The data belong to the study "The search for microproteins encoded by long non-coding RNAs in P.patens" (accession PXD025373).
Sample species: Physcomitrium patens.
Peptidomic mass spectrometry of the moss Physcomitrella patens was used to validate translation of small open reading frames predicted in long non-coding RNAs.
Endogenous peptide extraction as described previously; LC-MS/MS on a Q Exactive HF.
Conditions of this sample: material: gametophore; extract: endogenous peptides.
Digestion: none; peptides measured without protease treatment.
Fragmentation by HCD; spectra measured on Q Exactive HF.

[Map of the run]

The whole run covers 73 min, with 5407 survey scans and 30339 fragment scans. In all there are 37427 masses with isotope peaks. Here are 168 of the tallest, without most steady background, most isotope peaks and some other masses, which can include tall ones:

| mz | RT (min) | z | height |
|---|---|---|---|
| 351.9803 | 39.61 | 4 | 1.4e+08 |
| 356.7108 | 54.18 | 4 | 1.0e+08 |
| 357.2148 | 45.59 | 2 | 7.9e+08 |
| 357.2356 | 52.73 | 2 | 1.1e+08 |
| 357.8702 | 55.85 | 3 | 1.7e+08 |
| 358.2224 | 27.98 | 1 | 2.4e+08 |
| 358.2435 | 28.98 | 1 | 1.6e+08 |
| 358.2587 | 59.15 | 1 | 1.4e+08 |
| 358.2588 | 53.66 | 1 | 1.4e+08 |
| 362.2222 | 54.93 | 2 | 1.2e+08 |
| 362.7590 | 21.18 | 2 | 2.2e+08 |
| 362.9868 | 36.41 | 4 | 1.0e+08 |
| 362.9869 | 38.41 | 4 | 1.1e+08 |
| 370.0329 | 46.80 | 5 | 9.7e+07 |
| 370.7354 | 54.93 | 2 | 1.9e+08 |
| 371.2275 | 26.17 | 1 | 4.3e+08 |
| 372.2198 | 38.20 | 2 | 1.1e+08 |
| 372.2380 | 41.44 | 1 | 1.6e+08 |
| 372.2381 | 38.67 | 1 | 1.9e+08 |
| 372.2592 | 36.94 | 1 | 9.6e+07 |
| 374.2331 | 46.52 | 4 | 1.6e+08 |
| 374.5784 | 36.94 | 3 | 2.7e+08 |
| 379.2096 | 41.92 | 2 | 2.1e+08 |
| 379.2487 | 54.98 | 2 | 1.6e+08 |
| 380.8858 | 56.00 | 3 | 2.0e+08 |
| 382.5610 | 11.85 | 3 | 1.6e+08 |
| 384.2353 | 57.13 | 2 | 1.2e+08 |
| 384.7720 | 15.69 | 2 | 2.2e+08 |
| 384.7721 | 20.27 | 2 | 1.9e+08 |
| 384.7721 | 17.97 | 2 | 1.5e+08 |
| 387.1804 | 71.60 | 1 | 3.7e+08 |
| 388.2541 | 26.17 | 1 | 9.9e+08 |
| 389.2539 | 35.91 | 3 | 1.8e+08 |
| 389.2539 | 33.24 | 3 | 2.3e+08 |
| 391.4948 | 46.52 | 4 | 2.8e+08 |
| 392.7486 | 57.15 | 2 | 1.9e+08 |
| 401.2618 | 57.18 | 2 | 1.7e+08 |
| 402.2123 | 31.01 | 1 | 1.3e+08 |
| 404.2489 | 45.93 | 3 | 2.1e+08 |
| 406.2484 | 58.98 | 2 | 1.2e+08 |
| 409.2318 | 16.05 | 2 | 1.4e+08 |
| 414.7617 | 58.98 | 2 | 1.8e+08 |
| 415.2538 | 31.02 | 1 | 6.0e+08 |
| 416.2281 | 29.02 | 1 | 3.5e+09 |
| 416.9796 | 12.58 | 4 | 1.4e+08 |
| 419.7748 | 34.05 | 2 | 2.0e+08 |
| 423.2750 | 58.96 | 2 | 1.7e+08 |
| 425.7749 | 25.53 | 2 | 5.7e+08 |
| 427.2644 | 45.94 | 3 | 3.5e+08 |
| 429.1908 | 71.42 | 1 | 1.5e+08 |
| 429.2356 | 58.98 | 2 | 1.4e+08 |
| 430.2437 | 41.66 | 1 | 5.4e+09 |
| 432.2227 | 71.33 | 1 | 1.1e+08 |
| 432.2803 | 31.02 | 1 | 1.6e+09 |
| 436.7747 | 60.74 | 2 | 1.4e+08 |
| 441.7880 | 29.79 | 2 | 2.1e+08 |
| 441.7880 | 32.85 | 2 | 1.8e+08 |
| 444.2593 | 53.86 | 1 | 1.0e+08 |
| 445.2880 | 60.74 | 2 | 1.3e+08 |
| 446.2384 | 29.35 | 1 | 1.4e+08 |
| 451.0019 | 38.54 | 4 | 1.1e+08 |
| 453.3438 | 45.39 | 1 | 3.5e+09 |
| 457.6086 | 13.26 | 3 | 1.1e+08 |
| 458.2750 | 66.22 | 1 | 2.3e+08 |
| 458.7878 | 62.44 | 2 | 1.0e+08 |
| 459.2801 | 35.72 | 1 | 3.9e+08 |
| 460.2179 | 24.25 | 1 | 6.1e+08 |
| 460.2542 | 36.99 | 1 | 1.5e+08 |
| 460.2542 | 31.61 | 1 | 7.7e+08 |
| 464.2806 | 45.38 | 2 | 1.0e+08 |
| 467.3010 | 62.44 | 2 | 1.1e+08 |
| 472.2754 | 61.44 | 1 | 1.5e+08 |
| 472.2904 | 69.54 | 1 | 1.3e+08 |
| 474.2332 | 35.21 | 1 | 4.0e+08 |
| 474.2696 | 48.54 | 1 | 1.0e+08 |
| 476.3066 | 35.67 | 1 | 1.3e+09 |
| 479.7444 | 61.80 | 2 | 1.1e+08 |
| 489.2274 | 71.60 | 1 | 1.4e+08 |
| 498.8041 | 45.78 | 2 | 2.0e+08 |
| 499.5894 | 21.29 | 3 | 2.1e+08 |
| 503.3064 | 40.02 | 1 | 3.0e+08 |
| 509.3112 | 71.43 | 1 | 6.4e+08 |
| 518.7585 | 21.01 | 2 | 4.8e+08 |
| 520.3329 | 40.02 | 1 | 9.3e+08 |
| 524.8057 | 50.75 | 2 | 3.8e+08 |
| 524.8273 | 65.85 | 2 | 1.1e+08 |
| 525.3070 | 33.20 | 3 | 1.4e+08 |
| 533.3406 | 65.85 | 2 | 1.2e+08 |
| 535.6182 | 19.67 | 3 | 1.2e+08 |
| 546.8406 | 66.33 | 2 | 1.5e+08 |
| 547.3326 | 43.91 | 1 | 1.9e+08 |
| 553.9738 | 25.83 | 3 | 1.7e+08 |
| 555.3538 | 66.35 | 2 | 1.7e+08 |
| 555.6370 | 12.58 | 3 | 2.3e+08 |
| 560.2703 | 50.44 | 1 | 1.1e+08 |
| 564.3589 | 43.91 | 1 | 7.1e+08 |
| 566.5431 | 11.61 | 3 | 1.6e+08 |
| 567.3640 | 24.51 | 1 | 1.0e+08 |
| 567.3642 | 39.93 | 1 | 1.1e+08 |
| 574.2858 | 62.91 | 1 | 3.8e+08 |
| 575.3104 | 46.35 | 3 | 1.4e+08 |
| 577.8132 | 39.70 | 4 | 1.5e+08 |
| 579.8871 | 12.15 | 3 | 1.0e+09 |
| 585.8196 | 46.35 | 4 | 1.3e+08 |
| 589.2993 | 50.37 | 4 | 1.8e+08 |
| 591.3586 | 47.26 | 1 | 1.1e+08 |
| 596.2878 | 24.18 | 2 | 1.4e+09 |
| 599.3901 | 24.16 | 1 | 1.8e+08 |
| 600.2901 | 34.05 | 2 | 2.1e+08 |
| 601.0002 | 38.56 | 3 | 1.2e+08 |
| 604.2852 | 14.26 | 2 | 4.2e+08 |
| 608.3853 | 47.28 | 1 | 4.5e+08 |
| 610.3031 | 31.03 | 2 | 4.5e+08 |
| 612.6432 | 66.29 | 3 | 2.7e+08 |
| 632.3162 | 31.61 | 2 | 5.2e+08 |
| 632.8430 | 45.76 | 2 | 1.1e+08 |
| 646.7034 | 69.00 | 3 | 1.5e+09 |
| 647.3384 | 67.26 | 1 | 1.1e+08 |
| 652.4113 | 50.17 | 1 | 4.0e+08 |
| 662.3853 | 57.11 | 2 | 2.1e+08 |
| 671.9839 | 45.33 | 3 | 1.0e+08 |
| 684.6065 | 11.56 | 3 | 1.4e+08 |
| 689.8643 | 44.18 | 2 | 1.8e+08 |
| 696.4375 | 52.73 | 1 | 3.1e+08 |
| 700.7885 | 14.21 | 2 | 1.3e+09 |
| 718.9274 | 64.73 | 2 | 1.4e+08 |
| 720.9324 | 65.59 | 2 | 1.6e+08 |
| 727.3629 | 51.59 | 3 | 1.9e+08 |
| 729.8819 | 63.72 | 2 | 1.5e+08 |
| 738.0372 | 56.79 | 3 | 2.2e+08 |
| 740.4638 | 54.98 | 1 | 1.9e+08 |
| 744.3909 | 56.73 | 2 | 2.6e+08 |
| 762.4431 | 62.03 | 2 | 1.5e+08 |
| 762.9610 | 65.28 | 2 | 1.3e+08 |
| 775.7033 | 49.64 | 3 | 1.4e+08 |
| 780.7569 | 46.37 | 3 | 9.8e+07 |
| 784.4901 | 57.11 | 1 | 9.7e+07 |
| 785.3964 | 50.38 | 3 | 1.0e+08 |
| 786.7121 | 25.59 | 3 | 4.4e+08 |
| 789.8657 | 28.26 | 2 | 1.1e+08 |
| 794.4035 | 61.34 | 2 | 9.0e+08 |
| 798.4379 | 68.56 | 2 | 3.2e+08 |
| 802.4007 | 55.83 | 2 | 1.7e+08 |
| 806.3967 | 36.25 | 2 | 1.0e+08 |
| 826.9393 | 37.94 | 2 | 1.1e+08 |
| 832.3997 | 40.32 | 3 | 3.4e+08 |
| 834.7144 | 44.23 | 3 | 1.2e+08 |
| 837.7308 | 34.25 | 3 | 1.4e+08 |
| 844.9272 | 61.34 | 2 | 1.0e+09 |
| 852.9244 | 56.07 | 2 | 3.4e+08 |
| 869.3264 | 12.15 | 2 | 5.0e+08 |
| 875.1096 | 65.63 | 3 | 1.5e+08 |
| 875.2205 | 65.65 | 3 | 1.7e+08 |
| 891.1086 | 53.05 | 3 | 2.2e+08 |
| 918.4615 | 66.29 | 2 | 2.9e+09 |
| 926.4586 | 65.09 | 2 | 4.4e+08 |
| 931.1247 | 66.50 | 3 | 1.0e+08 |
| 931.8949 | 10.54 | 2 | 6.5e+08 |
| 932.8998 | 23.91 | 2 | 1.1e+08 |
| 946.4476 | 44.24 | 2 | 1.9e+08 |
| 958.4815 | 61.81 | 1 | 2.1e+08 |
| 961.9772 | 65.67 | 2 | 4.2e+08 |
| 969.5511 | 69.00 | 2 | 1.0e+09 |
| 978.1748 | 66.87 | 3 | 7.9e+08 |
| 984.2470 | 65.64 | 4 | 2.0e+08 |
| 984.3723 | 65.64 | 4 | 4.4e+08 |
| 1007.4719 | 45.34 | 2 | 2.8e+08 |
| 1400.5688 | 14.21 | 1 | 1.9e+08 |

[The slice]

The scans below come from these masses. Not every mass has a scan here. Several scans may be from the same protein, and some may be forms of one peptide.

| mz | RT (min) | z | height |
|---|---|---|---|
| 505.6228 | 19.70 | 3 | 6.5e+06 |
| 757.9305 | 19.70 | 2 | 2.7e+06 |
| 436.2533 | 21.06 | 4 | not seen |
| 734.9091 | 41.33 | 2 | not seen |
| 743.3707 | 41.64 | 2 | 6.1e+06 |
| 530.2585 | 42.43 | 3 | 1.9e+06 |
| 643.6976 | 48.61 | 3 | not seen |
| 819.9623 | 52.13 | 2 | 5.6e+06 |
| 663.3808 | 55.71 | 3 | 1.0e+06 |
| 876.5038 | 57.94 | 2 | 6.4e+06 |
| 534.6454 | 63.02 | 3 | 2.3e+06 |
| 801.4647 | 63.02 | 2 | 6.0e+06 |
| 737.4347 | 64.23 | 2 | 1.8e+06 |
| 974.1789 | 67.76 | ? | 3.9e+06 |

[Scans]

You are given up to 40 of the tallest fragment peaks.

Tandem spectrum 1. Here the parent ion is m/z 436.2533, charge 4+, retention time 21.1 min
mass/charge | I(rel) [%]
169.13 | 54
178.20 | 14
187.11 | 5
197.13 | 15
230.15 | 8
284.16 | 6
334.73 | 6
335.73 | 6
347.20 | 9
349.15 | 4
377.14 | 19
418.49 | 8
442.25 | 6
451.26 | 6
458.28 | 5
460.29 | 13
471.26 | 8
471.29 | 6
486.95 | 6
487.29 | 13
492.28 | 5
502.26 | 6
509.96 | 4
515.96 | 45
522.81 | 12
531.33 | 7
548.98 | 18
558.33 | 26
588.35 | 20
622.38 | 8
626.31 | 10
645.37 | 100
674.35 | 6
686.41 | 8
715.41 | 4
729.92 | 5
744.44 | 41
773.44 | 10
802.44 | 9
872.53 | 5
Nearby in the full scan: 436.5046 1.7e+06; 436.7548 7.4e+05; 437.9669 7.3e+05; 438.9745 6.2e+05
Peak annotations: y3 +TRA at 347.20; y4 +L at 460.29; y5 +A at 531.33; y6 +G at 588.35; y7 +G at 645.37; y8 +V at 744.44; y9 +K at 872.53; y10²⁺ +T at 487.29; y11²⁺ +A at 522.81; y12²⁺ +A at 558.33; y13²⁺ +K at 622.38; y15²⁺ +GA at 686.41; y16²⁺ +S at 729.92; y16³⁺ at 486.95; y17²⁺ +S at 773.44; y17³⁺ at 515.96; y18³⁺ +V at 548.98; b2 +PV at 197.13; b3 +S at 284.16; a2 at 169.13; int. VS at 187.11; int. TK at 230.15
ID: PVSSGAKAATKVGGALTRA
Confidence in the match: 99%
Other contenders: -

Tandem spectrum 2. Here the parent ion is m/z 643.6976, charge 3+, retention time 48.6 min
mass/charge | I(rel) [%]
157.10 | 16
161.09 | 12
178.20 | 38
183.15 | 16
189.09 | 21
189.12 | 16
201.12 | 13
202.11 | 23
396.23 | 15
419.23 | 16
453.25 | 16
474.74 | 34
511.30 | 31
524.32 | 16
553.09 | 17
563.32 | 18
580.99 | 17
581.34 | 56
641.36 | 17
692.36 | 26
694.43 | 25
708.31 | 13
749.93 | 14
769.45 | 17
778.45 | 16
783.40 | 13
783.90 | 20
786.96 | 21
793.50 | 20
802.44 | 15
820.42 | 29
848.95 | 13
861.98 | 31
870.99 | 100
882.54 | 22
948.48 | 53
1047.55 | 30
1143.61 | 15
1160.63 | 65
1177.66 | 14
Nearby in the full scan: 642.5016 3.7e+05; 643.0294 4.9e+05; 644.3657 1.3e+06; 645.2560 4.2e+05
Peak annotations: y2 +VA at 189.12; y7 at 641.36; y8 +K at 769.45; y9 +L at 882.54; b2 +ST at 189.09; b5 +FKV at 563.32; b6 +E at 692.36; b7 +Q at 820.42; b8 +Q at 948.48; b8²⁺ at 474.74; b9 +V at 1047.55; b10 +L at 1160.63; b13²⁺ +KPI at 749.93; b14²⁺ +G at 778.45; b16²⁺ +QG at 870.99; b10-NH3 at 1143.61; b16-H2O²⁺ at 861.98; a2 at 161.09; int. GV at 157.10; int. PIGQ at 396.23; int. PIGQG at 453.25
ID: STFKVEQQVLKPIGQGVA
Confidence in the match: 99%
Other contenders: -

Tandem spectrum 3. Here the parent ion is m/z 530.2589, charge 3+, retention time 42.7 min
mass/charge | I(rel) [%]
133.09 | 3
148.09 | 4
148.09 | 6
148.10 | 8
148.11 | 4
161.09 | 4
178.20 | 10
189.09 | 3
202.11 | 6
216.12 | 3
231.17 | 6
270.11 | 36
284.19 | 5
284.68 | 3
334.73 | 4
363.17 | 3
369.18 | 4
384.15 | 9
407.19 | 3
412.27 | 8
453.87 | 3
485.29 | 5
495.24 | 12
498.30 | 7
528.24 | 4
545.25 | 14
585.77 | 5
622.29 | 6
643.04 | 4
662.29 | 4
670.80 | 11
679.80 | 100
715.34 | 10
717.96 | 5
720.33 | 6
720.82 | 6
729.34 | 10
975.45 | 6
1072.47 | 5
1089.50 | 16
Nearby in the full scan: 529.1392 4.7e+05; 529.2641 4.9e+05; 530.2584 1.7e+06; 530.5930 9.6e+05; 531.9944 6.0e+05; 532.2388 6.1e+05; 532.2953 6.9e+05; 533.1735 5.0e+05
Peak annotations: y2 +VL at 231.17; b2 +TS at 189.09; b9 at 975.45; b10 +N at 1089.50; b10²⁺ at 545.25; b12²⁺ +PG at 622.29; b13²⁺ +D at 679.80; b14²⁺ +V at 729.34; b10-NH3 at 1072.47; b13-H2O²⁺ at 670.80; b14-H2O²⁺ at 720.33; b14-NH3²⁺ at 720.82; a2 at 161.09; int. PGD at 270.11; int. TFN at 363.17; int. PGDV at 369.18; int. NPGD at 384.15
ID: TSDGTKHTFNPGDVL
Confidence in the match: 90%
Other contenders: -

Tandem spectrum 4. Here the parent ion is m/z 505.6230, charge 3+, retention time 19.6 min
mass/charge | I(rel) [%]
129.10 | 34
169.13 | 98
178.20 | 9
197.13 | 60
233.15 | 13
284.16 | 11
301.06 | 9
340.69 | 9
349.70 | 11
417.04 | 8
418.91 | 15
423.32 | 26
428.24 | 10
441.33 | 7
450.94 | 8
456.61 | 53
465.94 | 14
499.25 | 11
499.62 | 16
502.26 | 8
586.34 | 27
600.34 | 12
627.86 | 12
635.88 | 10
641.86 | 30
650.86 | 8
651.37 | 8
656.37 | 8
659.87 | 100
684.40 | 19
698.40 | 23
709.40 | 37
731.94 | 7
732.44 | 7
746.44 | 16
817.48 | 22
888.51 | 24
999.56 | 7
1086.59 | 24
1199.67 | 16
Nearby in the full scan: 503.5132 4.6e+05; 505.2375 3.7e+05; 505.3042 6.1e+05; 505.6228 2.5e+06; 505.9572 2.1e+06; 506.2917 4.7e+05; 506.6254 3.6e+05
Compared with scan 1, this peptide measures about 227.14 Da lighter. Recurring here: scan 1's b2 and b3. Moved by the same mass, divided by the ion's charge: that scan's y4 to 233.15 (y2 here), y17²⁺ to 659.87 (y15²⁺ here).
Peak annotations: y2 +LT at 233.15; y8 at 746.44; y9 +A at 817.48; y10 +A at 888.51; y15²⁺ at 659.87; y16²⁺ +V at 709.40; b2 +PV at 197.13; b3 +S at 284.16; b6 +SGA at 499.25; b8²⁺ +KA at 349.70; b15²⁺ at 641.86; b16²⁺ +L at 698.40; y15-H2O²⁺ at 650.86; b8-H2O²⁺ at 340.69; a2 at 169.13; parent-H2O³⁺ at 499.62; y15-H2O²⁺ M+1 at 651.37
ID: PVSSGAKAATKVGGALT
Confidence in the match: 99%
Other contenders: -

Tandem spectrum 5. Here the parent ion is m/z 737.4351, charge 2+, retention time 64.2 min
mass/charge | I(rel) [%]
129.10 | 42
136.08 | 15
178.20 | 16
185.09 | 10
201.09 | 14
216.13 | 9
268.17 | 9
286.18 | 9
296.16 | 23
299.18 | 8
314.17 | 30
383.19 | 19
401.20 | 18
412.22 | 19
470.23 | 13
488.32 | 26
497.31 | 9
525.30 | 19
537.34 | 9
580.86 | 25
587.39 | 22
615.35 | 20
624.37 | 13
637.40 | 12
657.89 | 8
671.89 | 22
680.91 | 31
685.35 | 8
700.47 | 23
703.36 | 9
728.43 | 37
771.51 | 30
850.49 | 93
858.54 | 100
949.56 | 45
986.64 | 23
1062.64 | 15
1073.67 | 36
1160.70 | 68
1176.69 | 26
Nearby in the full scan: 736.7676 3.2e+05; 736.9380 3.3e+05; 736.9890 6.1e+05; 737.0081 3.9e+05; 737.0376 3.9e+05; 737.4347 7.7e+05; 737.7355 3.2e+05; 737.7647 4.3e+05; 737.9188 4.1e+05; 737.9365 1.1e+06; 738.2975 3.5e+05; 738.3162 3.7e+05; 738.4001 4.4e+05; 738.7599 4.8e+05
Peak annotations: y4 at 488.32; y5 +V at 587.39; y6 +L at 700.47; y7 +A at 771.51; y8 +S at 858.54; y9 +K at 986.64; y10 +S at 1073.67; y10²⁺ at 537.34; y11 +S at 1160.70; y11²⁺ at 580.86; y12²⁺ +L at 637.40; y13²⁺ +S at 680.91; b2 +(ac)-AS at 201.09; b3 +L at 314.17; b4 +S at 401.20; b7 +SKS at 703.36; b12²⁺ at 615.35; b13²⁺ +L at 671.89; b3-H2O at 296.16; b4-H2O at 383.19; b5-H2O at 470.23; b7-H2O at 685.35; a3 at 286.18; parent-H2O²⁺ at 728.43; int. SK at 216.13
ID: (ac)-ASLSSKSALVSRLL
Confidence in the match: 99%
Other contenders: -

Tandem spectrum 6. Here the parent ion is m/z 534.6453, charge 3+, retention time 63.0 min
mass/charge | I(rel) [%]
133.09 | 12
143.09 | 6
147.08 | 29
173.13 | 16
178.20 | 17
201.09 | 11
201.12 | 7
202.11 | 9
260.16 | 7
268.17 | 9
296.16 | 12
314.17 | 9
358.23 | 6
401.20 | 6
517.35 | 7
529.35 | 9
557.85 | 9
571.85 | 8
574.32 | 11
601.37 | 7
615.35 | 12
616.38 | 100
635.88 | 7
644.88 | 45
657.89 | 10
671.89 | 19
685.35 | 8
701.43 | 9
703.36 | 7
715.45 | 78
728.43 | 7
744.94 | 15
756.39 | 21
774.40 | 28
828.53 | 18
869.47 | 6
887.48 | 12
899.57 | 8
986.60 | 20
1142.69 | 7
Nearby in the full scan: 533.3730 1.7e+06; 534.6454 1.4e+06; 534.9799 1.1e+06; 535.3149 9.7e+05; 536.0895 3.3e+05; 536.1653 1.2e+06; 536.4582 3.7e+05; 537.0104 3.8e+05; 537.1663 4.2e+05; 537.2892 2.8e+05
Relative to scan 5, the neutral mass is about 128.06 Da heavier. Recurring here: scan 5's b2, b3, b4, b7, b12²⁺ and b13²⁺. Moved by the same mass: scan 5's y4 to 616.38 (y5 here), y5 to 715.45 (y6 here), y6 to 828.53 (y7 here), y7 to 899.57 (y8 here), y8 to 986.60 (y9 here).
Peak annotations: y1 +Q at 147.08; y2 +L at 260.16; y4 +RL at 529.35; y5 +S at 616.38; y6 +V at 715.45; y6²⁺ at 358.23; y7 +L at 828.53; y8 +A at 899.57; y9 +S at 986.60; y10²⁺ +K at 557.85; y11²⁺ +S at 601.37; y12²⁺ +S at 644.88; y13²⁺ +L at 701.43; y14²⁺ +S at 744.94; b2 +(ac)-AS at 201.09; b3 +L at 314.17; b4 +S at 401.20; b7 +SKS at 703.36; b8 +A at 774.40; b9 +L at 887.48; b12²⁺ +VSR at 615.35; b13²⁺ +L at 671.89; b14²⁺ +L at 728.43; y12-H2O²⁺ at 635.88; b3-H2O at 296.16; b7-H2O at 685.35; b8-H2O at 756.39; b9-H2O at 869.47; int. SL-CO at 173.13; int. SL at 201.12
ID: (ac)-ASLSSKSALVSRLLQ
Confidence in the match: 99%
Other contenders: -

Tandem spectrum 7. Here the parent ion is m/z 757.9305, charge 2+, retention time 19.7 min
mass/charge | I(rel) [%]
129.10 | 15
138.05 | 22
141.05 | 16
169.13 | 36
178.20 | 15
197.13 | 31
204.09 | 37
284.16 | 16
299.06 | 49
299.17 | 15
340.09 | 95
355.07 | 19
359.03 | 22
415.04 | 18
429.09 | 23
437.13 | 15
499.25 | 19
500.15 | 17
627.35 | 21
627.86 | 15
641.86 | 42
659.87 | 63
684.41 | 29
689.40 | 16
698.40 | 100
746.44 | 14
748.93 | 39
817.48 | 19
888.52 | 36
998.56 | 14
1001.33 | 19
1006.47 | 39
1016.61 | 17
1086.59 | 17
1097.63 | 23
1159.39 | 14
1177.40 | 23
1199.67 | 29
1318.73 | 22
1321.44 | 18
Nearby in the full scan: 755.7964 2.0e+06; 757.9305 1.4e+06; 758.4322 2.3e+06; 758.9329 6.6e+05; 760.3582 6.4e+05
The same neutral mass as scan 4, in a different charge state and at about the same time. The peaks in common include that scan's b3, b6, b15²⁺, b16²⁺, y8, y9, y10 and y15²⁺.
Peak annotations: y8 at 746.44; y9 +A at 817.48; y10 +A at 888.52; y11 +K at 1016.61; y15 at 1318.73; y15²⁺ at 659.87; b2 +PV at 197.13; b3 +S at 284.16; b6 +SGA at 499.25; b7 +K at 627.35; b11 at 998.56; b12 +V at 1097.63; b15²⁺ +GGA at 641.86; b16²⁺ +L at 698.40; b16-H2O²⁺ at 689.40; a2 at 169.13; parent-H2O²⁺ at 748.93; int. GGAL at 299.17
ID: PVSSGAKAATKVGGALT
Confidence in the match: 99%
Other contenders: -

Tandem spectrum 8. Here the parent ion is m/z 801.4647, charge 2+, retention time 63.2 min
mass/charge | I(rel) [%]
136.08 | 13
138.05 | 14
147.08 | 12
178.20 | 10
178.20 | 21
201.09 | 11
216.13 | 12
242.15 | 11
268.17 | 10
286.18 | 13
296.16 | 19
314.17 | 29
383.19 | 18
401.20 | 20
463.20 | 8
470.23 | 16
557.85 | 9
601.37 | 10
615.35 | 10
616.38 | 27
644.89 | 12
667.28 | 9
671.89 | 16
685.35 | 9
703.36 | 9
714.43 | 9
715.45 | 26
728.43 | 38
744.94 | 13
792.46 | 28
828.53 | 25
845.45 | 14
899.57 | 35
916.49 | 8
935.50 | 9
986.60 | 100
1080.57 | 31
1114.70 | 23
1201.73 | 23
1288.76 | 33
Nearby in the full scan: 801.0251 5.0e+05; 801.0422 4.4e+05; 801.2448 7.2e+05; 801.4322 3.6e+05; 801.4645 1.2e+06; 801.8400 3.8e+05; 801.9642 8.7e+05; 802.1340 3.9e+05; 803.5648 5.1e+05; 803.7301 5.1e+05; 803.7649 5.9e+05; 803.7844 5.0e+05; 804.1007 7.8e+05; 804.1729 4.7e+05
The same neutral mass as scan 6, at another charge and at about the same time. The peaks in common include that scan's y6, y7, y8, y9, y10²⁺, y11²⁺, y12²⁺ and y14²⁺.
Peak annotations: y1 +Q at 147.08; y5 at 616.38; y6 +V at 715.45; y7 +L at 828.53; y8 +A at 899.57; y9 +S at 986.60; y10 +K at 1114.70; y10²⁺ at 557.85; y11 +S at 1201.73; y11²⁺ at 601.37; y12 +S at 1288.76; y12²⁺ at 644.89; y14²⁺ +SL at 744.94; b2 +(ac)-AS at 201.09; b3 +L at 314.17; b4 +S at 401.20; b7 +SKS at 703.36; b12²⁺ at 615.35; b13²⁺ +L at 671.89; b14²⁺ +L at 728.43; y2-H2O at 242.15; b3-H2O at 296.16; b4-H2O at 383.19; b5-H2O at 470.23; b7-H2O at 685.35; a3 at 286.18; parent-H2O²⁺ at 792.46; int. SK at 216.13
ID: (ac)-ASLSSKSALVSRLLQ
Confidence in the match: 99%
Other contenders: -

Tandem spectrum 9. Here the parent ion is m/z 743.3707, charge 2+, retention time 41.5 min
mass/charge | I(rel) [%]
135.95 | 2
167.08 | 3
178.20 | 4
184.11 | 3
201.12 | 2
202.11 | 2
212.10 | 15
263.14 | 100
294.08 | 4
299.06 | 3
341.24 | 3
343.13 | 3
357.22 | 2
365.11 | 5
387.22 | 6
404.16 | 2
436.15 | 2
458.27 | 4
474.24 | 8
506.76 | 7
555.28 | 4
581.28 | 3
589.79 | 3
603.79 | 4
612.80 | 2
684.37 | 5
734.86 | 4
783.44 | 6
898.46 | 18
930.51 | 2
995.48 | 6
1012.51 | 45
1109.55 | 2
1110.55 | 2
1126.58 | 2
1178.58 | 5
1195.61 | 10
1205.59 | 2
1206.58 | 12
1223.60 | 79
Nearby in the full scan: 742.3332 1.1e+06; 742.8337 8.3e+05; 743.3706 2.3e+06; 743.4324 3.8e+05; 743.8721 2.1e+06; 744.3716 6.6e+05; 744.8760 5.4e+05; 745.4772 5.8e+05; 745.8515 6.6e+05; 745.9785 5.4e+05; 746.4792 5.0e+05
Peak annotations: y2 +PF at 263.14; y4 +PN at 474.24; b2 +IS at 201.12; b3 +R at 357.22; b4 +T at 458.27; b6 +PE at 684.37; b7 +V at 783.44; b8 +D at 898.46; b9 +N at 1012.51; b9²⁺ at 506.76; b10²⁺ +P at 555.28; b11 +N at 1223.60; b9-NH3 at 995.48; b11-H2O at 1205.59; b11-NH3 at 1206.58; b11-NH3²⁺ at 603.79; a11 at 1195.61; parent-NH3²⁺ at 734.86; int. NP-CO at 184.11; int. NP at 212.10
ID: ISRTPEVDNPNPF
Confidence in the match: 99%
Other contenders: -

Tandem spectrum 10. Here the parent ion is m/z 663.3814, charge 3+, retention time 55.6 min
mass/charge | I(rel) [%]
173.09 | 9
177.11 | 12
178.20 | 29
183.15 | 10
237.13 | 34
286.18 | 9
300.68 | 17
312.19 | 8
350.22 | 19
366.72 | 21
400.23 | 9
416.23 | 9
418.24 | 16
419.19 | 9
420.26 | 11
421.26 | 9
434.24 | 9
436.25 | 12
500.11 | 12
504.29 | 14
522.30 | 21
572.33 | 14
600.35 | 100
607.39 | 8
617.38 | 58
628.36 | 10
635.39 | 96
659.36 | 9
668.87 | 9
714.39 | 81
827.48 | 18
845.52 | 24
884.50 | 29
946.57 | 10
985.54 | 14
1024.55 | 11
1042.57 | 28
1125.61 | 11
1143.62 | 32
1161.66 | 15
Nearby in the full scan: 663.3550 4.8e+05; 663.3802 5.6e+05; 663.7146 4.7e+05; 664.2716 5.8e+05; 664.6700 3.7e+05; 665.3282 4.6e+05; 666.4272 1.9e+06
Peak annotations: y6 at 600.35; y6²⁺ at 300.68; y7 +N at 714.39; y8 +I at 827.48; y9 +G at 884.50; y10 +T at 985.54; y11 +G at 1042.57; y12 +T at 1143.62; b2 +VH at 237.13; b3 +L at 350.22; b4 +A at 421.26; b5 +T at 522.30; b6 +I at 635.39; b7²⁺ +P at 366.72; b8 +I at 845.52; b9 +T at 946.57; b12 +GTG at 1161.66; y9-NH3²⁺ at 434.24; y11-H2O at 1024.55; y12-H2O at 1125.61; y14-NH3²⁺ at 668.87; b5-H2O at 504.29; b6-H2O at 617.38; b12-H2O²⁺ at 572.33; a6 at 607.39; int. AT at 173.09; int. LAT at 286.18; int. TIP at 312.19
ID: VHLATIPITGTGINPARSLG
Confidence in the match: 99%
Other contenders: -

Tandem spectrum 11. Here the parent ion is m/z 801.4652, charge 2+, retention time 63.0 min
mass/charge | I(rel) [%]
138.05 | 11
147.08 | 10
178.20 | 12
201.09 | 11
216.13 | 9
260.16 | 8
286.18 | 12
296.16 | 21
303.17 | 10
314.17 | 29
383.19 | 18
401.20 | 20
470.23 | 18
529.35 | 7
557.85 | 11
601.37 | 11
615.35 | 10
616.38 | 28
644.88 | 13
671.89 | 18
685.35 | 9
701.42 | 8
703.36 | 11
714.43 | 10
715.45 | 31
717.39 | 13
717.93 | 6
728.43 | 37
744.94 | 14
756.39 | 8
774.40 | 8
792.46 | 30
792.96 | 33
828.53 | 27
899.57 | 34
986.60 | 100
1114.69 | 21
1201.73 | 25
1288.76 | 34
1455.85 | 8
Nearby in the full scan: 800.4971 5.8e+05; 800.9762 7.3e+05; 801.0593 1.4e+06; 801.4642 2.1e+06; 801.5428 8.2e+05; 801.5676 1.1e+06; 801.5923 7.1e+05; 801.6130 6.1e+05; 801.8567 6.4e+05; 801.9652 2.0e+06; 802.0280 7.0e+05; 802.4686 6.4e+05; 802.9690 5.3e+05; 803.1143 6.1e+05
The same precursor as scan 8 and at about the same time. Recurring here: that scan's y9, y10, y10²⁺, y11, y11²⁺, y12, y12²⁺ and y14²⁺.
Peak annotations: y1 +Q at 147.08; y2 +L at 260.16; y4 +RL at 529.35; y5 +S at 616.38; y6 +V at 715.45; y7 +L at 828.53; y8 +A at 899.57; y9 +S at 986.60; y10 +K at 1114.69; y10²⁺ at 557.85; y11 +S at 1201.73; y11²⁺ at 601.37; y12 +S at 1288.76; y12²⁺ at 644.88; y13²⁺ +L at 701.42; y14²⁺ +S at 744.94; b2 +(ac)-AS at 201.09; b3 +L at 314.17; b4 +S at 401.20; b7 +SKS at 703.36; b8 +A at 774.40; b12²⁺ at 615.35; b13²⁺ +L at 671.89; b14 +L at 1455.85; b14²⁺ at 728.43; b3-H2O at 296.16; b4-H2O at 383.19; b5-H2O at 470.23; b7-H2O at 685.35; b8-H2O at 756.39; a3 at 286.18; parent-H2O²⁺ at 792.46; parent-NH3²⁺ at 792.96; int. SK at 216.13; int. SSK at 303.17
ID: (ac)-ASLSSKSALVSRLLQ
Confidence in the match: 99%
Other contenders: -

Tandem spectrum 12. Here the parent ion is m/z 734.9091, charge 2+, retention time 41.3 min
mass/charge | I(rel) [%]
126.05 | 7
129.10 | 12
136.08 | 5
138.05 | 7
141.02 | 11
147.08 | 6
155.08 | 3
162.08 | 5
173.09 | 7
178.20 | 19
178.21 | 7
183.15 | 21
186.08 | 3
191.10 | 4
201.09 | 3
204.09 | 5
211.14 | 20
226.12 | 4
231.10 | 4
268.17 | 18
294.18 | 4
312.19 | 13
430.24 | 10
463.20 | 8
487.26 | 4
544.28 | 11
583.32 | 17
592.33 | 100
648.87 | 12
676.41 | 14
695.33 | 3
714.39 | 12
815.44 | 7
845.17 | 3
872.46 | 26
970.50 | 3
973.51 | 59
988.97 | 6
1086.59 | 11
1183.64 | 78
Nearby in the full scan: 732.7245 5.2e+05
Peak annotations: y4 at 430.24; y5 +N at 544.28; y7 +GI at 714.39; y8 +T at 815.44; y9 +G at 872.46; y10 +T at 973.51; y10²⁺ at 487.26; y11 +I at 1086.59; y12 +P at 1183.64; y12²⁺ at 592.33; y13²⁺ +I at 648.87; b2 +AT at 173.09; y12-H2O²⁺ at 583.32; b2-H2O at 155.08; b3-H2O at 268.17; int. IP-CO at 183.15; int. IP at 211.14; int. TIP-H2O at 294.18; int. TIP at 312.19
ID: ATIPITGTGINPARS
Confidence in the match: 99%
Other contenders: -

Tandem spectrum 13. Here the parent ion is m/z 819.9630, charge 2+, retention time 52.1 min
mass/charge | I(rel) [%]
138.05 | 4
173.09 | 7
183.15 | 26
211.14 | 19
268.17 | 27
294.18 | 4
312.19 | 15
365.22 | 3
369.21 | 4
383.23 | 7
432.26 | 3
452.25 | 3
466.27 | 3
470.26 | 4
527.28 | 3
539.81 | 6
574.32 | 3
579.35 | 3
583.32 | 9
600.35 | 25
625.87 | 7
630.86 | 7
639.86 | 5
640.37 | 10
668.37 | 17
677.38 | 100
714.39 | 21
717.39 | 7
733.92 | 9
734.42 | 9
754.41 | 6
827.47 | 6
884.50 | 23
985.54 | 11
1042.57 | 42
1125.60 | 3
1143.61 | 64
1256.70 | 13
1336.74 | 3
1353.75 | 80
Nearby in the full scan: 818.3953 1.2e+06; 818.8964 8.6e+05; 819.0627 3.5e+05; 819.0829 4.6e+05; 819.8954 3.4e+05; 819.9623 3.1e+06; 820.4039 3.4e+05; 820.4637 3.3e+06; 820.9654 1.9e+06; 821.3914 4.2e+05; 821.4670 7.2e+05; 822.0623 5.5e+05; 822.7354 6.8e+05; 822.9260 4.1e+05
Against scan 12, the neutral mass is about 170.11 Da heavier. The peaks in common include that scan's b2. Moved by the same mass: that scan's y4 to 600.35 (y6 here), y5 to 714.39 (y7 here), y7 to 884.50 (y9 here), y8 to 985.54 (y10 here), y9 to 1042.57 (y11 here).
Peak annotations: y4 at 432.26; y6 +PA at 600.35; y7 +N at 714.39; y8 +I at 827.47; y9 +G at 884.50; y10 +T at 985.54; y11 +G at 1042.57; y12 +T at 1143.61; y13 +I at 1256.70; y14 +P at 1353.75; y14²⁺ at 677.38; y15²⁺ +I at 733.92; b2 +AT at 173.09; b4 +IP at 383.23; y6-NH3 at 583.32; y12-H2O at 1125.60; y14-H2O²⁺ at 668.37; b3-H2O at 268.17; b4-H2O at 365.22; b6-H2O at 579.35; b15-NH3²⁺ at 717.39; int. IP-CO at 183.15; int. IP at 211.14; int. TIP-H2O at 294.18; int. TIP at 312.19; int. PITG at 369.21; int. PITGT at 470.26; int. PITGTG at 527.28; y15²⁺ M+1 at 734.42
ID: ATIPITGTGINPARSLG
Confidence in the match: 99%
Other contenders: -

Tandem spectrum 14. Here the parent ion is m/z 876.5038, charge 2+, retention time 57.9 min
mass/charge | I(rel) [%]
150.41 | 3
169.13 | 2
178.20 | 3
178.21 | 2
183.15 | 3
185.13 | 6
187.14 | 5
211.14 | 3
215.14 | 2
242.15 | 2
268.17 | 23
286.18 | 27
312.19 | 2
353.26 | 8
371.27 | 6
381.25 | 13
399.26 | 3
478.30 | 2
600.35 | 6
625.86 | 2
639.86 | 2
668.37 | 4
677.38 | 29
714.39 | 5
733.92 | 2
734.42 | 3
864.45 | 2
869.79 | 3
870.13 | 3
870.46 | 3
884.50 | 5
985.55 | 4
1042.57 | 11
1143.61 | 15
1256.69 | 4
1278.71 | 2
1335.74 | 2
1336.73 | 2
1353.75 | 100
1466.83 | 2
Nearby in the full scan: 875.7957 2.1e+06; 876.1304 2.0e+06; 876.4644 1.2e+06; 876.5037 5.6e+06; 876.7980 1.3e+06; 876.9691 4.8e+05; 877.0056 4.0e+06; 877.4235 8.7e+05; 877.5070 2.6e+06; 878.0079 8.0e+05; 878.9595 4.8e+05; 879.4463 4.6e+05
Compared with scan 13, this peptide measures about 113.08 Da heavier. Recurring here: that scan's y9, y10, y11, y12, y13, y14, y14²⁺ and y15²⁺. Moved by the same mass: scan 13's b2 to 286.18 (b3 here).
Peak annotations: y6 at 600.35; y7 +N at 714.39; y9 +GI at 884.50; y10 +T at 985.55; y11 +G at 1042.57; y12 +T at 1143.61; y13 +I at 1256.69; y14 +P at 1353.75; y14²⁺ at 677.38; y15 +I at 1466.83; y15²⁺ at 733.92; b2 +LA at 185.13; b3 +T at 286.18; b4 +I at 399.26; y14-H2O at 1335.74; y14-NH3 at 1336.73; y14-H2O²⁺ at 668.37; b3-H2O at 268.17; b4-H2O at 381.25; b5-H2O at 478.30; a4 at 371.27; int. IP-CO at 183.15; int. TI-CO at 187.14; int. IP at 211.14; int. TI at 215.14; int. TIP at 312.19; y15²⁺ M+1 at 734.42
ID: LATIPITGTGINPARSLG
Confidence in the match: 99%
Other contenders: -

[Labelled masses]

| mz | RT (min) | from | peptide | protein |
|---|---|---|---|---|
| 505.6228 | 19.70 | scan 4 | PVSSGAKAATKVGGALT | DM2 domain-containing protein (A9SIN3) |
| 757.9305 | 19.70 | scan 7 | PVSSGAKAATKVGGALT | DM2 domain-containing protein (A9SIN3) |
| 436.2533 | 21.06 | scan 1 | PVSSGAKAATKVGGALTRA | DM2 domain-containing protein (A9SIN3) |
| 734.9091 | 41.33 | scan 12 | ATIPITGTGINPARS | Uncharacterized protein (A9SPX3) |
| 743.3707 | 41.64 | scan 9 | ISRTPEVDNPNPF | Cupin 2 conserved barrel domain-containing protein (A0A2K1KFW4) |
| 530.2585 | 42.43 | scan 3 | TSDGTKHTFNPGDVL | Cupin 2 conserved barrel domain-containing protein (A0A2K1KFW4) |
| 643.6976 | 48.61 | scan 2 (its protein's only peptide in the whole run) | STFKVEQQVLKPIGQGVA | DUF3700 domain-containing protein (A9SVZ6) (rests on one peptide) |
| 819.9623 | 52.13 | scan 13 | ATIPITGTGINPARSLG | Uncharacterized protein (A9SPX3) |
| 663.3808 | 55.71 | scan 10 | VHLATIPITGTGINPARSLG | Uncharacterized protein (A9SPX3) |
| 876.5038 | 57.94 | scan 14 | LATIPITGTGINPARSLG | Uncharacterized protein (A9SPX3) |
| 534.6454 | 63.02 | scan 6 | (ac)-ASLSSKSALVSRLLQ | CYN |
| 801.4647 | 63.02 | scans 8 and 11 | (ac)-ASLSSKSALVSRLLQ | CYN |
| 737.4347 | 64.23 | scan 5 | (ac)-ASLSSKSALVSRLL | CYN |
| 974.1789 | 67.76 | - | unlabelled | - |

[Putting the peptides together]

- Scans 1, 4 and 7: 2 peptides of DM2 domain-containing protein (LOC112292890, A9SIN3). These scans cover residues 2-20 of its 107 residues.
- Scans 3 and 9: 2 peptides of Cupin 2 conserved barrel domain-containing protein (LOC112283270, A0A2K1KFW4). These scans cover residues 94-108 and 141-153 of its 153 residues.
- Scans 5, 6, 8 and 11: 2 peptides of Cyanate hydratase (CYN, A9TND9). These scans cover residues 2-16 of its 154 residues.
- Scans 10, 12, 13 and 14: 4 peptides of Uncharacterized protein (LOC112281367, A9SPX3). These scans cover residues 224-243 of its 289 residues.